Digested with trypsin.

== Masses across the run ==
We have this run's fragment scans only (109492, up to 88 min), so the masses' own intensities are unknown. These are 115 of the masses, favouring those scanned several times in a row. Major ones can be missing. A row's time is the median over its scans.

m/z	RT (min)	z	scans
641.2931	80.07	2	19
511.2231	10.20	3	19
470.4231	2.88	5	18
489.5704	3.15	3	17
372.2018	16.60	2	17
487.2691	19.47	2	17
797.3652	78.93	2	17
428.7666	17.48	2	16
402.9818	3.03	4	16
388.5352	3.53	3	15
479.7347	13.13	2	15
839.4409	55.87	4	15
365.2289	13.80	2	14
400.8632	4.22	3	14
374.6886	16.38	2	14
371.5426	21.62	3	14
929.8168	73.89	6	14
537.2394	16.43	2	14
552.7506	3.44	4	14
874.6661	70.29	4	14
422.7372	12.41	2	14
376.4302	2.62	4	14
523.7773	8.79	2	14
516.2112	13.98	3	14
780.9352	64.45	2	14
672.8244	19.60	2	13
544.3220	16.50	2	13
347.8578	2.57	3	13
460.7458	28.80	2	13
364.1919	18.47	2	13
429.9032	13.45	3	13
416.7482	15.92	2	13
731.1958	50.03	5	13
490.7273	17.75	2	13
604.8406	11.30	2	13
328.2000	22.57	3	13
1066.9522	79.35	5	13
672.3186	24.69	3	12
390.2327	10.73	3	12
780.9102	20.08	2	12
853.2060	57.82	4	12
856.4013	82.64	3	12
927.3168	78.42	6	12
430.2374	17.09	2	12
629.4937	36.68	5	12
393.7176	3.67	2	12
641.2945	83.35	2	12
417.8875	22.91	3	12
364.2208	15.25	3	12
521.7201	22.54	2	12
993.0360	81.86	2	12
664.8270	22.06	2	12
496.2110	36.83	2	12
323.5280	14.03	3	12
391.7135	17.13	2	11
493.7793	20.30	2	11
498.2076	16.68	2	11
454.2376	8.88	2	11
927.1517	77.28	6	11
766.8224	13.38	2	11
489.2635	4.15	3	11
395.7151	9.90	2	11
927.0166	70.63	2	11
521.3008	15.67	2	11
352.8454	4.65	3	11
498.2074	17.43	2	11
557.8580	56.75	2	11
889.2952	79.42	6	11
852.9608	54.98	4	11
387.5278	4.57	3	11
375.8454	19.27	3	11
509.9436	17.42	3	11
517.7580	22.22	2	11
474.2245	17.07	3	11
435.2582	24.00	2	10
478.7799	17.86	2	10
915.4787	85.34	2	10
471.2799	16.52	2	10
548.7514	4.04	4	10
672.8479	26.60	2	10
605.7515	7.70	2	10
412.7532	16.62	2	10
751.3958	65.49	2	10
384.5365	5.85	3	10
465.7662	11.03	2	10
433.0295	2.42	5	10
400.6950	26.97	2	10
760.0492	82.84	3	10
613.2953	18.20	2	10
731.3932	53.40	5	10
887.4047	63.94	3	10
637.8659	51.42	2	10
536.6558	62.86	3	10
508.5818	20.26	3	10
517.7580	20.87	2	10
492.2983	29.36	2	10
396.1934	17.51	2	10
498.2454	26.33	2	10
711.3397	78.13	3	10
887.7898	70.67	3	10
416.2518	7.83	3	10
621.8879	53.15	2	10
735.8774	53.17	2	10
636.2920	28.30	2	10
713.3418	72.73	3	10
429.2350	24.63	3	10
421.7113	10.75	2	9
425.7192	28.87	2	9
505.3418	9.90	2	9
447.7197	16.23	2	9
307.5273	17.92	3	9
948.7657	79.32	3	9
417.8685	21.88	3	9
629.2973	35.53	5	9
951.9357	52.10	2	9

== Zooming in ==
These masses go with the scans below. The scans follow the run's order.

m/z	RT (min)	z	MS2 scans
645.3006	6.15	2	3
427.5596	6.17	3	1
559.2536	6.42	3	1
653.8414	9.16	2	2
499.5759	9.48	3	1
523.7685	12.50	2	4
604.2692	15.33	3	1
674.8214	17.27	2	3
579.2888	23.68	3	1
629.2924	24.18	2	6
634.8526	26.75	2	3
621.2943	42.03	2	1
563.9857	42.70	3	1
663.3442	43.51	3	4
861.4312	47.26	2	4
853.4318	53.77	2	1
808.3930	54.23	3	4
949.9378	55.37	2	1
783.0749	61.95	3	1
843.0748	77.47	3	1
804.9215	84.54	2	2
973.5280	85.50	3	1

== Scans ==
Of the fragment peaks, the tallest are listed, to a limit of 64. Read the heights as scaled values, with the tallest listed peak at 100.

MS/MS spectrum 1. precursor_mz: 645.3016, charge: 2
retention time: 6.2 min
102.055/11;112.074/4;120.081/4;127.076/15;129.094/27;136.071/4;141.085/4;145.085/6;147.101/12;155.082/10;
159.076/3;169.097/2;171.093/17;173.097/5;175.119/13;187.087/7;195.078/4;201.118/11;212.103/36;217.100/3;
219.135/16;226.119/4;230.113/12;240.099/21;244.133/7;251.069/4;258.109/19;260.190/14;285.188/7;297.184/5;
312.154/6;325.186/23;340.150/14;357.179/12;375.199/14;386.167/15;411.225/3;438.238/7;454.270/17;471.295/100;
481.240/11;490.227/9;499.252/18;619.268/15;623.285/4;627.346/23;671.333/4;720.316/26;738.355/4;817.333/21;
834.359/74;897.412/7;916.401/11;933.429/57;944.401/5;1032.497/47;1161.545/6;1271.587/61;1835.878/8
Sequence: QEVVNTEDAER
Conf.: 99%
Also possible: none
Peak assignments:
175.119 y1 +R
375.199 y3 +AE
490.227 y4 +D
619.268 y5 +E
720.316 y6 +T
834.359 y7 +N
933.429 y8 +V
1032.497 y9 +V
1161.545 y10 +E
258.109 b2 +QE
357.179 b3 +V
671.333 b6 +VNT
817.333 y7-NH3
916.401 y8-NH3
240.099 b2-H2O
340.150 b3-NH3
438.238 b4-H2O
230.113 a2
102.055 immonium E

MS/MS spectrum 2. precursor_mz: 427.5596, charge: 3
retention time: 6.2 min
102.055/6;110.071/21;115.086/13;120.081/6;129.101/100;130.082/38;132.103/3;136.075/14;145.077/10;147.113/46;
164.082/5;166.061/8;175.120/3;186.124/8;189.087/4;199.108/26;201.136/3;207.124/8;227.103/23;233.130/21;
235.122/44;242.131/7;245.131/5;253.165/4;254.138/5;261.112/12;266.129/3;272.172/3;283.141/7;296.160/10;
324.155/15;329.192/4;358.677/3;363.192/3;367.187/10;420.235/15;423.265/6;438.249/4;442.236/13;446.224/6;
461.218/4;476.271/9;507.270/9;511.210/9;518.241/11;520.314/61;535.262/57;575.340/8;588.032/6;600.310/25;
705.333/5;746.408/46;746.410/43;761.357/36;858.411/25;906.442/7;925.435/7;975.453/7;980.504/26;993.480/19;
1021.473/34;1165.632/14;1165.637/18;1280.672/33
Sequence: N[+0.9840]GKPHPEPYLK
Conf.: 98%
Also possible: none
Peak assignments:
147.113 y1 +K
520.314 y4 +PYL
746.408 y6 +PE
442.236 y7^2 +H
1165.637 y10 +GKP
535.262 b5
761.357 b7 +PE
858.411 b8 +P
1021.473 b9 +Y
129.101 y1-H2O
283.141 b3-H2O
507.270 a5
993.480 a9
324.155 int. PEP
420.235 int. GKPH
461.218 int. PHPE
102.055 immonium E
110.071 immonium H
136.075 immonium Y

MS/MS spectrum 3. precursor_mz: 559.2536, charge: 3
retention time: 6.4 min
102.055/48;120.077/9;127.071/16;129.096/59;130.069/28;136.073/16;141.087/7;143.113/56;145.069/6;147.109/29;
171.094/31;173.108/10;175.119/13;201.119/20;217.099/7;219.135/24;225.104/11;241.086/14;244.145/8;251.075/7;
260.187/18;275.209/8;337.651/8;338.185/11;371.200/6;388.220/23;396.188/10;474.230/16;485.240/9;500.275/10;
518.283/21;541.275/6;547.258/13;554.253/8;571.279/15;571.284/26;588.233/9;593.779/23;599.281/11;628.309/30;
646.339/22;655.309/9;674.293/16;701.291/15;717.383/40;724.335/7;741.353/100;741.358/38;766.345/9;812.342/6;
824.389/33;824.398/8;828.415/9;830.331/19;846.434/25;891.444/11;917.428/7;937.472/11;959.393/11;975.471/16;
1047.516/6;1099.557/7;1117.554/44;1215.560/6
Sequence: LSHM[+15.9949]SEEEAQEELK
Conf.: 90%
Also possible: none
Peak assignments:
518.283 y4
646.339 y5 +Q
717.383 y6 +A
846.434 y7 +E
975.471 y8 +E
338.185 b3 +LSH
701.291 b6 +M[+15.9949]SE
830.331 b7 +E
959.393 b8 +E
500.275 y4-H2O
828.415 y7-H2O
554.253 b5-H2O
766.345 b7-CH4SO
812.342 b7-H2O
102.055 immonium E

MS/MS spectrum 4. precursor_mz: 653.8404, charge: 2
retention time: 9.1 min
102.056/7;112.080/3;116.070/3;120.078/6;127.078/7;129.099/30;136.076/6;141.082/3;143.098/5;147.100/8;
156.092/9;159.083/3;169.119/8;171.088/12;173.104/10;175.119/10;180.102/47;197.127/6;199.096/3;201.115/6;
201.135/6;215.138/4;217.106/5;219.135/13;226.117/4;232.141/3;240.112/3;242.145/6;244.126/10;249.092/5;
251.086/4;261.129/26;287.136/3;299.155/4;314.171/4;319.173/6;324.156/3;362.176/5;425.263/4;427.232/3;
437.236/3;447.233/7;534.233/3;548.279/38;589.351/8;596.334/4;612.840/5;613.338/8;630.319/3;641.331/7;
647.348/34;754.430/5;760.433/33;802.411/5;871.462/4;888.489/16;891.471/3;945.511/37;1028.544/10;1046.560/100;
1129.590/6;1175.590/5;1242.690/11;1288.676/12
Sequence: IM[+15.9949]TGQLVTQSGR
Conf.: 99%
Also possible: none
Peak assignments:
175.119 y1 +R
232.141 y2 +G
319.173 y3 +S
447.233 y4 +Q
548.279 y5 +T
647.348 y6 +V
760.433 y7 +L
888.489 y8 +Q
945.511 y9 +G
1046.560 y10 +T
261.129 b2 +IM[+15.9949]
362.176 b3 +T
630.319 y6-NH3
871.462 y8-NH3
1028.544 y10-H2O
1129.590 y11-CH4SO
1175.590 y11-H2O
197.127 b2-CH4SO
249.092 int. M[+15.9949]T
287.136 int. TGQ

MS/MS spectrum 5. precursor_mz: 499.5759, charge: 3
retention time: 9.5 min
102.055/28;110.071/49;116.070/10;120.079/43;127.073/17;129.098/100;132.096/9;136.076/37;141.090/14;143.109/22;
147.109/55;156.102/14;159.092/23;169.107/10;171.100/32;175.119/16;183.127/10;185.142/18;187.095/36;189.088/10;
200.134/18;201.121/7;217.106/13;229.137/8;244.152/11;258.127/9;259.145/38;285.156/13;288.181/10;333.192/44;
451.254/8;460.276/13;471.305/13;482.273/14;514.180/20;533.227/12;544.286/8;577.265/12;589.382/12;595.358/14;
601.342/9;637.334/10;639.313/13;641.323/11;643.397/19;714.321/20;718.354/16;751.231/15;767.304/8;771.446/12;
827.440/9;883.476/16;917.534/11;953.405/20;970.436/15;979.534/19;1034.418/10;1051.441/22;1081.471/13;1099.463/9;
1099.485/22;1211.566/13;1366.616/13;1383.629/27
Sequence: IGNLEQQHEDWK
Conf.: 99%
Also possible: none
Peak assignments:
333.192 y2 +WK
577.265 y4 +ED
714.321 y5 +H
970.436 y7 +QQ
1099.485 y8 +E
1383.629 y11 +GNL
285.156 b3 +IGN
953.405 y7-NH3
1081.471 y8-H2O
637.334 b6-H2O
102.055 immonium E
110.071 immonium H
159.092 immonium W

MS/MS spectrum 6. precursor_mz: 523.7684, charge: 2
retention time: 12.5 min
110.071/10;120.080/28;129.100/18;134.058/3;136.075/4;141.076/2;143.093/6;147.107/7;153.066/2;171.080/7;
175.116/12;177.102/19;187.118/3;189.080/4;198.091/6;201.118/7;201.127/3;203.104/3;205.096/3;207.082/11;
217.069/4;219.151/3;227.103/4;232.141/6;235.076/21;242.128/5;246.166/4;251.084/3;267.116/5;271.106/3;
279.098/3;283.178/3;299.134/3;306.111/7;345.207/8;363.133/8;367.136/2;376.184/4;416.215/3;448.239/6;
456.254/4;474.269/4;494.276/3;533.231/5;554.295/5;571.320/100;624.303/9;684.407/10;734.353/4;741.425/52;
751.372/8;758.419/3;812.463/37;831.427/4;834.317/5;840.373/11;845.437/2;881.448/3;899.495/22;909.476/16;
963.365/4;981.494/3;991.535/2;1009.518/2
Sequence: M[+15.9949]SALPTPASR
Conf.: 30%
Also possible: none
Peak assignments:
175.116 y1 +R
741.425 y7
812.463 y8 +A
899.495 y9 +S
235.076 b2 +M[+15.9949]S
306.111 b3 +A
207.082 a2

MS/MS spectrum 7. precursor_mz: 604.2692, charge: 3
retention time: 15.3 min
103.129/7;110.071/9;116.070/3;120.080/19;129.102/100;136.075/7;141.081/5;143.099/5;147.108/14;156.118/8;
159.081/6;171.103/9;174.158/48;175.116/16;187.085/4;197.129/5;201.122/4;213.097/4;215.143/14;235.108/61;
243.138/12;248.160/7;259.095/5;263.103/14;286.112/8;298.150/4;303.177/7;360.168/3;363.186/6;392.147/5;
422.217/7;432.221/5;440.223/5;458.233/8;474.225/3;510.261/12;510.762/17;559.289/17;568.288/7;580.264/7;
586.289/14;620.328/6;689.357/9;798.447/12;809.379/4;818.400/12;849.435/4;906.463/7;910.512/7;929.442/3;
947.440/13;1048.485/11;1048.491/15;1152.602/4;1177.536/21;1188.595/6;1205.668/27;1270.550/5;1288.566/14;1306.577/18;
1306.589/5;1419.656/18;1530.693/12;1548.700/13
Sequence: DFELEETEEEKEQR
Conf.: 99%
Also possible: none
Peak assignments:
175.116 y1 +R
303.177 y2 +Q
432.221 y3 +E
689.357 y5 +EK
818.400 y6 +E
947.440 y7 +E
474.225 y7^2
1048.491 y8 +T
1177.536 y9 +E
1306.577 y10 +E
1419.656 y11 +L
1548.700 y12 +E
263.103 b2 +DF
392.147 b3 +E
929.442 y7-H2O
580.264 y9-H2O^2
1288.566 y10-H2O
1530.693 y12-H2O
235.108 a2
120.080 immonium F

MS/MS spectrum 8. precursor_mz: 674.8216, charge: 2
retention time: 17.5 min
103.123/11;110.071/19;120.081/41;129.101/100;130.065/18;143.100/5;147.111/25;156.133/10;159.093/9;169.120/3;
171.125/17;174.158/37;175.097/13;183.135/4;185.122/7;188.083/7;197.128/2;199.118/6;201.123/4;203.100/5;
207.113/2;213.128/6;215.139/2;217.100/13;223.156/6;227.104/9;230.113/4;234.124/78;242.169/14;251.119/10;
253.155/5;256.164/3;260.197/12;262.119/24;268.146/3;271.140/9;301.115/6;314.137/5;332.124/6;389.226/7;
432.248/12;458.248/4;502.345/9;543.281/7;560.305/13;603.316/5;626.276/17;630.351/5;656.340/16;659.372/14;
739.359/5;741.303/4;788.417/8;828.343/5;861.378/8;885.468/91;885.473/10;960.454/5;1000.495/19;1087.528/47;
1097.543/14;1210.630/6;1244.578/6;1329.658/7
Sequence: NFSDPEVQGDIK
Conf.: 99%
Also possible: none
Peak assignments:
147.111 y1 +K
260.197 y2 +I
432.248 y4 +GD
560.305 y5 +Q
659.372 y6 +V
788.417 y7 +E
885.468 y8 +P
1000.495 y9 +D
1087.528 y10 +S
262.119 b2 +NF
129.101 y1-H2O
543.281 y5-NH3
332.124 b3-NH3
234.124 a2
227.104 int. PE
301.115 int. QGD
626.276 int. PEVQGD
120.081 immonium F

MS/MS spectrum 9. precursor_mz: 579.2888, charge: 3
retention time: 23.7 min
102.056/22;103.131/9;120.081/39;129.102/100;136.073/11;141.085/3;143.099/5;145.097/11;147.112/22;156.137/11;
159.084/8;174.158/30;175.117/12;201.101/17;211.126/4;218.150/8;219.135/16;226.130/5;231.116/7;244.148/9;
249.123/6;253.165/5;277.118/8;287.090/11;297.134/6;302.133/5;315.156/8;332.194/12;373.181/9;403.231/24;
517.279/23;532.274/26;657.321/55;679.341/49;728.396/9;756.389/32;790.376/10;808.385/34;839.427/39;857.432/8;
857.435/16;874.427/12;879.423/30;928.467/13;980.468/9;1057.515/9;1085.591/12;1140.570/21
Sequence: KLNGEDVTAEFEANAK
Conf.: 99%
Also possible: none
Peak assignments:
147.112 y1 +K
218.150 y2 +A
332.194 y3 +N
403.231 y4 +A
532.274 y5 +E
679.341 y6 +F
808.385 y7 +E
879.423 y8 +A
980.468 y9 +T
657.321 b6
756.389 b7 +V
857.435 b8 +T
928.467 b9 +A
1057.515 b10 +E
129.102 y1-H2O
790.376 y7-H2O
839.427 b8-H2O
728.396 a7
249.123 int. EF-CO
277.118 int. EF
302.133 int. TAE
102.056 immonium E
120.081 immonium F

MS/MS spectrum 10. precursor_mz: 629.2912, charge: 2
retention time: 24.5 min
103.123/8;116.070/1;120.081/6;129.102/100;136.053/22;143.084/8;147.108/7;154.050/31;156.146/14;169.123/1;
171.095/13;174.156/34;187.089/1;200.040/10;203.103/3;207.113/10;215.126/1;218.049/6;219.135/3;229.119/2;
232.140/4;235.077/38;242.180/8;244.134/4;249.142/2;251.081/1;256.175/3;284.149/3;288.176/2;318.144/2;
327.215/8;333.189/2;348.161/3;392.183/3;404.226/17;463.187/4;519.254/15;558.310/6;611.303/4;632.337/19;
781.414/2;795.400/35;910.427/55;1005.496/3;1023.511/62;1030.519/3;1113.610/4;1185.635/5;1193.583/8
Sequence: SM[+15.9949]IDYLDATGR
Conf.: 99%
Also possible: none
Peak assignments:
232.140 y2 +GR
333.189 y3 +T
404.226 y4 +A
519.254 y5 +D
632.337 y6 +L
795.400 y7 +Y
910.427 y8 +D
1023.511 y9 +I
235.077 b2 +SM[+15.9949]
348.161 b3 +I
463.187 b4 +D
1005.496 y9-H2O
229.119 int. ID
392.183 int. IDY

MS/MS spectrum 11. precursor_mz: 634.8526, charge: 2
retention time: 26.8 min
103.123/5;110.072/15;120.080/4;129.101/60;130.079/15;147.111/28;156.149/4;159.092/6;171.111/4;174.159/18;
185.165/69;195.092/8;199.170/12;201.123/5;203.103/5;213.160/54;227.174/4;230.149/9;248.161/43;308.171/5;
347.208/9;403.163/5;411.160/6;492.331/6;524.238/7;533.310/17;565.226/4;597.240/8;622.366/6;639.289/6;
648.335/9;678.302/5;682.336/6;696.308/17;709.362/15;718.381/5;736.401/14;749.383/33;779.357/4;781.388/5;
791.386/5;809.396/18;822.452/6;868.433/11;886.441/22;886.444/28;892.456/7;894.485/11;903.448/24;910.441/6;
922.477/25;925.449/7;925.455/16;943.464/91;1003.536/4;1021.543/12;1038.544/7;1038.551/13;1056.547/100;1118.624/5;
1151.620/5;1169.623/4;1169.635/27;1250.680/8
Sequence: VLLGHTDWVTK
Conf.: 99%
Also possible: none
Peak assignments:
147.111 y1 +K
248.161 y2 +T
533.310 y4 +WV
648.335 y5 +D
749.383 y6 +T
886.441 y7 +H
943.464 y8 +G
1056.547 y9 +L
1169.635 y10 +L
213.160 b2 +VL
736.401 b7
922.477 b8 +W
1021.543 b9 +V
129.101 y1-H2O
230.149 y2-H2O
868.433 y7-H2O
925.455 y8-H2O
1038.544 y9-H2O
1151.620 y10-H2O
718.381 b7-H2O
1003.536 b9-H2O
185.165 a2
894.485 a8
171.111 int. LG
201.123 int. VT
227.174 int. LL
308.171 int. LGH
403.163 int. TDW
411.160 int. GHTD
110.072 immonium H
159.092 immonium W

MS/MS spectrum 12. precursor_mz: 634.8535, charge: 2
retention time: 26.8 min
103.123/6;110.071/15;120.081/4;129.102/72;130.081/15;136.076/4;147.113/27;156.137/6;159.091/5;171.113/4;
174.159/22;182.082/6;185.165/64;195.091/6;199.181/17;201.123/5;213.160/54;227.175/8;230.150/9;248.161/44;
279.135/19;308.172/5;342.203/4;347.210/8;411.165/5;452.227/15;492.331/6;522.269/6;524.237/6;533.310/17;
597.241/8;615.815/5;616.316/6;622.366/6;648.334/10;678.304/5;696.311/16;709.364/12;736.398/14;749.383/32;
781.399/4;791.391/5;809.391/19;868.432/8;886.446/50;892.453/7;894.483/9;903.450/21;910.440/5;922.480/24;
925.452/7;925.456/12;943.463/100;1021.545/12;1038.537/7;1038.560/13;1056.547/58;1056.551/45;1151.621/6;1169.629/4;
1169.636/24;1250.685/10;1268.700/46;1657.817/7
The same precursor as scan 11 and at about the same time. The peaks in common include that scan's y2, y4, y5, y6, y7, y8, y9 and y10.
Sequence: VLLGHTDWVTK
Conf.: 99%
Also possible: none
Peak assignments:
147.113 y1 +K
248.161 y2 +T
533.310 y4 +WV
648.334 y5 +D
749.383 y6 +T
886.446 y7 +H
943.463 y8 +G
1056.547 y9 +L
1169.629 y10 +L
213.160 b2 +VL
736.398 b7
922.480 b8 +W
1021.545 b9 +V
129.102 y1-H2O
230.150 y2-H2O
868.432 y7-H2O
925.452 y8-H2O
1038.537 y9-H2O
1151.621 y10-H2O
185.165 a2
894.483 a8
1268.700 parent
171.113 int. LG
199.181 int. LL-CO
201.123 int. VT
227.175 int. LL
308.172 int. LGH
411.165 int. GHTD
110.071 immonium H
159.091 immonium W

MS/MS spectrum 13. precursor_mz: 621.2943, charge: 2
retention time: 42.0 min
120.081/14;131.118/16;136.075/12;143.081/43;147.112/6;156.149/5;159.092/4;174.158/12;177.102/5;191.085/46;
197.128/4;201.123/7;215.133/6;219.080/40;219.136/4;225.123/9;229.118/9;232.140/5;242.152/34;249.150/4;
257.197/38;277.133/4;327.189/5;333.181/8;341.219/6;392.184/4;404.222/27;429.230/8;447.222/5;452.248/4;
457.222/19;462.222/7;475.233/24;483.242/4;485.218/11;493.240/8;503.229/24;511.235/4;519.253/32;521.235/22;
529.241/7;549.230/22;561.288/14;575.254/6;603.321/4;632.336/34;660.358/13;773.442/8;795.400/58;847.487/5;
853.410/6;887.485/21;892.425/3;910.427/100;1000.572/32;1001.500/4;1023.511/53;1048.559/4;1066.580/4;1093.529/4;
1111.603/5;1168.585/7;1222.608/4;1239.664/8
Compared with scan 10, the neutral mass is about 15.99 Da lighter. The peaks in common include that scan's y2, y4, y5, y6, y7, y8 and y9. Moved by the same mass: that scan's b2 to 219.080.
Sequence: SMIDYLDATGR
Conf.: 99%
Also possible: none
Peak assignments:
232.140 y2 +GR
404.222 y4 +AT
519.253 y5 +D
632.336 y6 +L
795.400 y7 +Y
910.427 y8 +D
1023.511 y9 +I
219.080 b2 +SM
191.085 a2
201.123 int. ID-CO
229.118 int. ID
392.184 int. IDY
136.075 immonium Y

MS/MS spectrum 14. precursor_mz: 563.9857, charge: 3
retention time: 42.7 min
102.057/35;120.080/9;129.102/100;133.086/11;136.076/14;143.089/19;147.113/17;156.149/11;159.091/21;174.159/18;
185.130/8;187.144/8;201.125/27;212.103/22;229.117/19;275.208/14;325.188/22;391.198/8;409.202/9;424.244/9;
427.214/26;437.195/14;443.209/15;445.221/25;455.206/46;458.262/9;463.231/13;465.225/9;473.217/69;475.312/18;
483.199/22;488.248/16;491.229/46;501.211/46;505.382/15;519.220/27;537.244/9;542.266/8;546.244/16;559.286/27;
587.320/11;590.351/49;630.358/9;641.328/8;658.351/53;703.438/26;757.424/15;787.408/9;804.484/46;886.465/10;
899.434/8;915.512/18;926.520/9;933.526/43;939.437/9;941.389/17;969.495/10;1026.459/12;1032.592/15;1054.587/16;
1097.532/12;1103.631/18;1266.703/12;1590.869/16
Sequence: VPNLYAVETIDSLKK
Conf.: 99%
Also possible: none
Peak assignments:
147.113 y1 +K
275.208 y2 +K
590.351 y5 +DSL
703.438 y6 +I
804.484 y7 +T
933.526 y8 +E
1032.592 y9 +V
1103.631 y10 +A
1266.703 y11 +Y
1590.869 y14 +PNL
587.320 b5
658.351 b6 +A
757.424 b7 +V
886.465 b8 +E
129.102 y1-H2O
915.512 y8-H2O
458.262 y8-H2O^2
641.328 b6-NH3
969.495 b9-H2O
630.358 a6
325.188 int. PNL
391.198 int. NLY
488.248 int. PNLY
559.286 int. PNLYA
136.076 immonium Y

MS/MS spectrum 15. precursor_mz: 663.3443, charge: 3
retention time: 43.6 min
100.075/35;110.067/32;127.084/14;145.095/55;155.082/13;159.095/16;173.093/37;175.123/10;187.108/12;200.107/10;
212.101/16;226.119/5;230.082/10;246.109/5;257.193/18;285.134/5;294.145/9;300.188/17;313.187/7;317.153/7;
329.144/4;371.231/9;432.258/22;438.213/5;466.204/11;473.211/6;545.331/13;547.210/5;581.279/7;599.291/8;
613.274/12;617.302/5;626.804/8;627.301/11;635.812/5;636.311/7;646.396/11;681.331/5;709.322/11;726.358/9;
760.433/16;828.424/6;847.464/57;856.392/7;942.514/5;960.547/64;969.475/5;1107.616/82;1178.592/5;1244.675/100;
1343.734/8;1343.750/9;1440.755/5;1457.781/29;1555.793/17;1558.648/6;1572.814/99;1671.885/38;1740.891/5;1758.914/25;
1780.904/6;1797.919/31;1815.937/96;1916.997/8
Sequence: ATGSVN[+0.9840]NVHFLSNTISGIR
Conf.: 80%
Also possible: ATGSVNN[+0.9840]VHFLSNTISGIR (20%)
The peaks do not settle the modification site.
Peak assignments for the first candidate:
432.258 y4
646.396 y6 +TI
760.433 y7 +N
847.464 y8 +S
960.547 y9 +L
1107.616 y10 +F
1244.675 y11 +H
1343.750 y12 +V
1457.781 y13 +N
1572.814 y14 +N[+0.9840]
1671.885 y15 +V
1758.914 y16 +S
1815.937 y17 +G
1916.997 y18 +T
173.093 b2 +AT
1440.755 y13-NH3
1555.793 y14-NH3
1740.891 y16-H2O
1797.919 y17-H2O
155.082 b2-H2O
212.101 b3-H2O
145.095 a2
187.108 int. SV
246.109 int. TGS
285.134 int. HF
329.144 int. VN[+0.9840]N
371.231 int. ISGI
466.204 int. N[+0.9840]NVH

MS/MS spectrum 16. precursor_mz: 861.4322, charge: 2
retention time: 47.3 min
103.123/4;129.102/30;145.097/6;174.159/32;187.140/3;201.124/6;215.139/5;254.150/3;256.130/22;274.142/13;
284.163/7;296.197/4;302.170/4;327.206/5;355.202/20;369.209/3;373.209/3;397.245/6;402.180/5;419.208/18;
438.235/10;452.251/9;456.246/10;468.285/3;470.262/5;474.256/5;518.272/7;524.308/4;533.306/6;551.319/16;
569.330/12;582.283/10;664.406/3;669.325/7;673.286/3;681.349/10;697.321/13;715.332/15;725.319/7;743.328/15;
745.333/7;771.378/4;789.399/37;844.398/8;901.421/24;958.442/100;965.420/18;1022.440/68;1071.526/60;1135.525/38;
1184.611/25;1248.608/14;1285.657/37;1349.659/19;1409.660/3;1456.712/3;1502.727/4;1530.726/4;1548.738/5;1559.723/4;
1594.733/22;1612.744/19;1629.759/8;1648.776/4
Sequence: TATVTLLGGYYYPM[+15.9949]R
Conf.: 75%
Also possible: TATVTLLGGYYYP[+15.9949]MR (20%)
The peaks do not settle the modification site.
Peak assignments for the first candidate:
419.208 y3 +PM[+15.9949]R
745.333 y5 +YY
965.420 y7 +GY
1022.440 y8 +G
1135.525 y9 +L
1248.608 y10 +L
1349.659 y11 +T
274.142 b3 +TAT
373.209 b4 +V
474.256 b5 +T
402.180 y3-NH3
518.272 y4-CH4SO
844.398 y6-CH4SO
901.421 y7-CH4SO
958.442 y8-CH4SO
1071.526 y9-CH4SO
1184.611 y10-CH4SO
256.130 b3-H2O
355.202 b4-H2O
456.246 b5-H2O
569.330 b6-H2O
1285.657 b12-H2O
145.097 a2
302.170 int. TVT

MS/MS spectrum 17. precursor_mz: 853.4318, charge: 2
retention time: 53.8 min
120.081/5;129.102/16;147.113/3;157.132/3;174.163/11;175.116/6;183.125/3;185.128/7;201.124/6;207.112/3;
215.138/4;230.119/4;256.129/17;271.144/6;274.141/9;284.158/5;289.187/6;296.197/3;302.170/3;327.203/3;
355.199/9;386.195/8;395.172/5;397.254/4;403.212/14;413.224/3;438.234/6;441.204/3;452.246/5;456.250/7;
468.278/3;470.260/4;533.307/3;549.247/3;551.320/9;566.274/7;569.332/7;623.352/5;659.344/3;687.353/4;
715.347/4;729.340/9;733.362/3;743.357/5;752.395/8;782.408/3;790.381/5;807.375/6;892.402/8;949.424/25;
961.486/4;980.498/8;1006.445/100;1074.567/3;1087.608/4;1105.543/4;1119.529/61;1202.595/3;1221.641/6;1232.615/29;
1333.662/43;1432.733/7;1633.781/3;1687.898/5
Sequence: TATVTLLGGYYYPMR
Conf.: 99%
Also possible: none
Peak assignments:
175.116 y1 +R
403.212 y3 +PM
566.274 y4 +Y
729.340 y5 +Y
892.402 y6 +Y
949.424 y7 +G
1006.445 y8 +G
1119.529 y9 +L
1232.615 y10 +L
1333.662 y11 +T
1432.733 y12 +V
274.141 b3 +TAT
549.247 y4-NH3
256.129 b3-H2O
355.199 b4-H2O
456.250 b5-H2O
569.332 b6-H2O
201.124 int. TV
215.138 int. TL
284.158 int. TVT-H2O
302.170 int. TVT

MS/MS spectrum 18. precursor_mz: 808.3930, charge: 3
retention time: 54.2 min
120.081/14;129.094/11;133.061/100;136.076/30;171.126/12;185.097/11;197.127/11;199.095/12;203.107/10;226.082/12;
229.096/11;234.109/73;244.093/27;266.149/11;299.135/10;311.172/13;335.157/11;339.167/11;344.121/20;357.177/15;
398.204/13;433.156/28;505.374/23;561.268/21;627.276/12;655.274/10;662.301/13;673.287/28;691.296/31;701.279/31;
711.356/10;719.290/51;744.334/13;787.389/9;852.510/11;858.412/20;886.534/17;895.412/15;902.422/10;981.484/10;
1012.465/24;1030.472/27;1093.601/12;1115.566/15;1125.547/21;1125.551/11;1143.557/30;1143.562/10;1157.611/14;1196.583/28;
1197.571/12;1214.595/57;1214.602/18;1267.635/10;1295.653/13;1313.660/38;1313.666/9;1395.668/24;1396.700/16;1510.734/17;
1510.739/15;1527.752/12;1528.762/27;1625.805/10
Sequence: ENLFFNHQLAVTNPVSNYTTN
Conf.: 99%
Also possible: none
Peak assignments:
133.061 y1 +N
234.109 y2 +T
335.157 y3 +T
895.412 y8
244.093 b2 +EN
357.177 b3 +L
902.422 b7
1030.472 b8 +Q
1143.557 b9 +L
1214.595 b10 +A
1313.666 b11 +V
1528.762 b13 +TN
1625.805 b14 +P
226.082 b2-H2O
339.167 b3-H2O
1012.465 b8-H2O
1125.547 b9-H2O
1196.583 b10-H2O
1197.571 b10-NH3
1295.653 b11-H2O
1396.700 b12-H2O
1510.739 b13-H2O
1115.566 a9
197.127 int. PV
311.172 int. NPV
398.204 int. NPVS
561.268 int. PVSNY
120.081 immonium F
136.076 immonium Y

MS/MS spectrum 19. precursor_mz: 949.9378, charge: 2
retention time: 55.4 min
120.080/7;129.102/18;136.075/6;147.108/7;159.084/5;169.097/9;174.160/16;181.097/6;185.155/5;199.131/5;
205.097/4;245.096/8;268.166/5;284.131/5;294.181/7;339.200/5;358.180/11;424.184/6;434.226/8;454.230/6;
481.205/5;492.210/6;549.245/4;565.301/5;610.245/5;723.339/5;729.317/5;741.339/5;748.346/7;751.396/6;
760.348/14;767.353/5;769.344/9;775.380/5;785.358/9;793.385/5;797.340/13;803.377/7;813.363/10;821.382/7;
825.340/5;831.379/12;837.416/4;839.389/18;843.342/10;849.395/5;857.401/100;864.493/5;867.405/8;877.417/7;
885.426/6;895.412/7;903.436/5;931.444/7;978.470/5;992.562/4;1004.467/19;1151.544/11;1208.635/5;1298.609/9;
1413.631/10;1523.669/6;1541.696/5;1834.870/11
Sequence: M[+15.9949]PIQDFFFPPNDGETK
Conf.: 99%
Also possible: none
Peak assignments:
434.226 y4
549.245 y5 +D
760.348 y7 +PN
857.401 y8 +P
1004.467 y9 +F
1151.544 y10 +F
1298.609 y11 +F
1413.631 y12 +D
1541.696 y13 +Q
245.096 b2 +M[+15.9949]P
358.180 b3 +I
748.346 b6 +QDF
895.412 b7 +F
129.102 y1-H2O
839.389 y8-H2O
1523.669 y13-H2O
867.405 y15-H2O^2
181.097 b2-CH4SO
294.181 b3-CH4SO
978.470 b8-CH4SO
424.184 int. PPND
454.230 int. PIQD
481.205 int. PPNDG
610.245 int. PPNDGE
120.080 immonium F

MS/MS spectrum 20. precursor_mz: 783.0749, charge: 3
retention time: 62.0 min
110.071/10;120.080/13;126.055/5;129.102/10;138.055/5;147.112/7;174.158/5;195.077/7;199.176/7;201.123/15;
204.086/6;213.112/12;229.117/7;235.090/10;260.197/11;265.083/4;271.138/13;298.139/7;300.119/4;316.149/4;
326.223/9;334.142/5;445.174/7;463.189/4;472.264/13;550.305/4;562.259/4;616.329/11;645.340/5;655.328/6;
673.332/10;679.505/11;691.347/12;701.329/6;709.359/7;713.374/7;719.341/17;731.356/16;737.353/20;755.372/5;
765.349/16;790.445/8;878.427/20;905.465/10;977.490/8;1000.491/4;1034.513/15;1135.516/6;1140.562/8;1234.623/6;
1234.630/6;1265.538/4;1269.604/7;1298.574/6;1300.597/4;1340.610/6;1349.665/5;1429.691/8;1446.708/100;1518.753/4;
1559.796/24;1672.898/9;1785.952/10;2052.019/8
Sequence: DLSM[+15.9949]VILLPDSIEDESTGLRK
Conf.: 99%
Also possible: none
Peak assignments:
147.112 y1 +K
790.445 y7
905.465 y8 +D
1034.513 y9 +E
1234.630 y11 +SI
1349.665 y12 +D
1446.708 y13 +P
1559.796 y14 +L
1672.898 y15 +L
1785.952 y16 +I
229.117 b2 +DL
316.149 b3 +S
463.189 b4 +M[+15.9949]
562.259 b5 +V
129.102 y1-H2O
1429.691 y13-NH3
298.139 b3-H2O
445.174 b4-H2O
201.123 a2
300.119 int. PDS
334.142 int. SM[+15.9949]V

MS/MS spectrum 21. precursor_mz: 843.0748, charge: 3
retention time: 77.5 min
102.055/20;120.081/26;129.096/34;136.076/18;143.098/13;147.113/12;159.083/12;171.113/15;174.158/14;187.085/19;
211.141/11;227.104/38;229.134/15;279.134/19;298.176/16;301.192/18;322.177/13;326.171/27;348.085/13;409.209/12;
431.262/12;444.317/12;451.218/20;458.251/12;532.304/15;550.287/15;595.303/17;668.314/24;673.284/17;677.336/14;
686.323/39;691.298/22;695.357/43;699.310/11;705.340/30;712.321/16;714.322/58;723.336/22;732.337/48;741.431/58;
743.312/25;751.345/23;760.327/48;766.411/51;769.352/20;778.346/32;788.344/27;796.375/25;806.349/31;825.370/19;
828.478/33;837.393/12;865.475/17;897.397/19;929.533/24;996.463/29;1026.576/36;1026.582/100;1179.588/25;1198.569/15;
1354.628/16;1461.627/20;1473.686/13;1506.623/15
Sequence: [-17.0265]-QLPEVTEGFASDDEPTSPAELLAK
Conf.: 90%
Also possible: none
Peak assignments:
147.113 y1 +K
444.317 y4 +LLA
828.478 y8
929.533 y9 +T
1026.582 y10 +P
322.177 b3 +[-17.0265]-QLP
451.218 b4 +E
550.287 b5 +V
837.393 b8 +TEG
102.055 immonium E
120.081 immonium F

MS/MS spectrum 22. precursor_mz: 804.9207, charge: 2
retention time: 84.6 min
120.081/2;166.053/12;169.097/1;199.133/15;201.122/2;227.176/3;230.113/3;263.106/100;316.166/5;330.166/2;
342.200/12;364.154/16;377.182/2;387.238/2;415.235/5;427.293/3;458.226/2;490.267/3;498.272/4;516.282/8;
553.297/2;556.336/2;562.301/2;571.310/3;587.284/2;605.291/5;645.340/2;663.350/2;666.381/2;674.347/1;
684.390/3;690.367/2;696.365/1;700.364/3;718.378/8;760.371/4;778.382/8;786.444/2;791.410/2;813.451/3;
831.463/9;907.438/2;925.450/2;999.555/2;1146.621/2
Sequence: LIDLTQFPAFVTPM[+15.9949]
Conf.: 50%
Also possible: LIDITQFPAFVTPM[+15.9949] (50%)
These differ only by I and L, which have the same mass.
Peak assignments for the first candidate:
166.053 y1 +M[+15.9949]
263.106 y2 +P
364.154 y3 +T
778.382 y7
925.450 y8 +F
227.176 b2 +LI
342.200 b3 +D
556.336 b5 +LT
684.390 b6 +Q
831.463 b7 +F
999.555 b9 +PA
1146.621 b10 +F
760.371 y7-H2O
907.438 y8-H2O
666.381 b6-H2O
813.451 b7-H2O
169.097 int. PA
201.122 int. VT
230.113 int. TQ
316.166 int. FPA
330.166 int. DLT
377.182 int. TQF
415.235 int. PAFV
458.226 int. DLTQ
490.267 int. LTQF
516.282 int. PAFVT
120.081 immonium F

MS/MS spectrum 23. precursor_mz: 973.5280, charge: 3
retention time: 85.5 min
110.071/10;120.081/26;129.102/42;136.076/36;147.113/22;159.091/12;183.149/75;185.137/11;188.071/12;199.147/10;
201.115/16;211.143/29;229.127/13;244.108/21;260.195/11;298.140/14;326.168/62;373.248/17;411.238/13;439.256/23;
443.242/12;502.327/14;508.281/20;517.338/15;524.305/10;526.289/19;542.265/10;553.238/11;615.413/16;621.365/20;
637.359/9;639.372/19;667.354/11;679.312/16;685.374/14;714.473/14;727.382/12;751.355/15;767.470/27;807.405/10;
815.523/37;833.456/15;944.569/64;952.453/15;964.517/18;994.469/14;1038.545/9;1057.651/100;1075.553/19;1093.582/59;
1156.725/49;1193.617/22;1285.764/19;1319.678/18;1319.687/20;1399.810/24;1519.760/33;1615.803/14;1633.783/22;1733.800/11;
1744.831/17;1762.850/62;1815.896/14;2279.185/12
Sequence: PIDLSLKPNDPEAENEVLETVLELIK
Conf.: 99%
Also possible: none
Peak assignments:
147.113 y1 +K
260.195 y2 +I
502.327 y4 +EL
615.413 y5 +L
714.473 y6 +V
815.523 y7 +T
944.569 y8 +E
1057.651 y9 +L
1156.725 y10 +V
1285.764 y11 +E
1399.810 y12 +N
211.143 b2 +PI
326.168 b3 +D
439.256 b4 +L
526.289 b5 +S
639.372 b6 +L
767.470 b7 +K
1093.582 b10 +PND
1319.687 b12 +PE
1519.760 b14 +AE
1633.783 b15 +N
1762.850 b16 +E
129.102 y1-H2O
508.281 b5-H2O
621.365 b6-H2O
1615.803 b15-H2O
1744.831 b16-H2O
183.149 a2
298.140 int. PEA

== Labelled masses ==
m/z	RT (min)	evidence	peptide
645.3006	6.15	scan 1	QEVVNTEDAER
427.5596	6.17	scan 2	N[+0.9840]GKPHPEPYLK
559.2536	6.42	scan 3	LSHM[+15.9949]SEEEAQEELK
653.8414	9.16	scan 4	IM[+15.9949]TGQLVTQSGR
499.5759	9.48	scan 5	IGNLEQQHEDWK
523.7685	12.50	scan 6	M[+15.9949]SALPTPASR (only a guess)
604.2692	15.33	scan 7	DFELEETEEEKEQR
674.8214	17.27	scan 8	NFSDPEVQGDIK
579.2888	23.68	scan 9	KLNGEDVTAEFEANAK
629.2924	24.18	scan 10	SM[+15.9949]IDYLDATGR
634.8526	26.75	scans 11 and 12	VLLGHTDWVTK
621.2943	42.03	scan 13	SMIDYLDATGR
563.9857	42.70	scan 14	VPNLYAVETIDSLKK
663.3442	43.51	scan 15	ATGSVN[+0.9840]NVHFLSNTISGIR (site uncertain)
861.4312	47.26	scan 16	TATVTLLGGYYYPM[+15.9949]R (site uncertain)
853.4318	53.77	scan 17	TATVTLLGGYYYPMR
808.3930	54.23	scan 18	ENLFFNHQLAVTNPVSNYTTN
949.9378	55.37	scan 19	M[+15.9949]PIQDFFFPPNDGETK
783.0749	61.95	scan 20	DLSM[+15.9949]VILLPDSIEDESTGLRK
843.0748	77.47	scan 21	[-17.0265]-QLPEVTEGFASDDEPTSPAELLAK
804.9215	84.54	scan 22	LIDLTQFPAFVTPM[+15.9949] (I or L uncertain)
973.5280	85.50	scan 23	PIDLSLKPNDPEAENEVLETVLELIK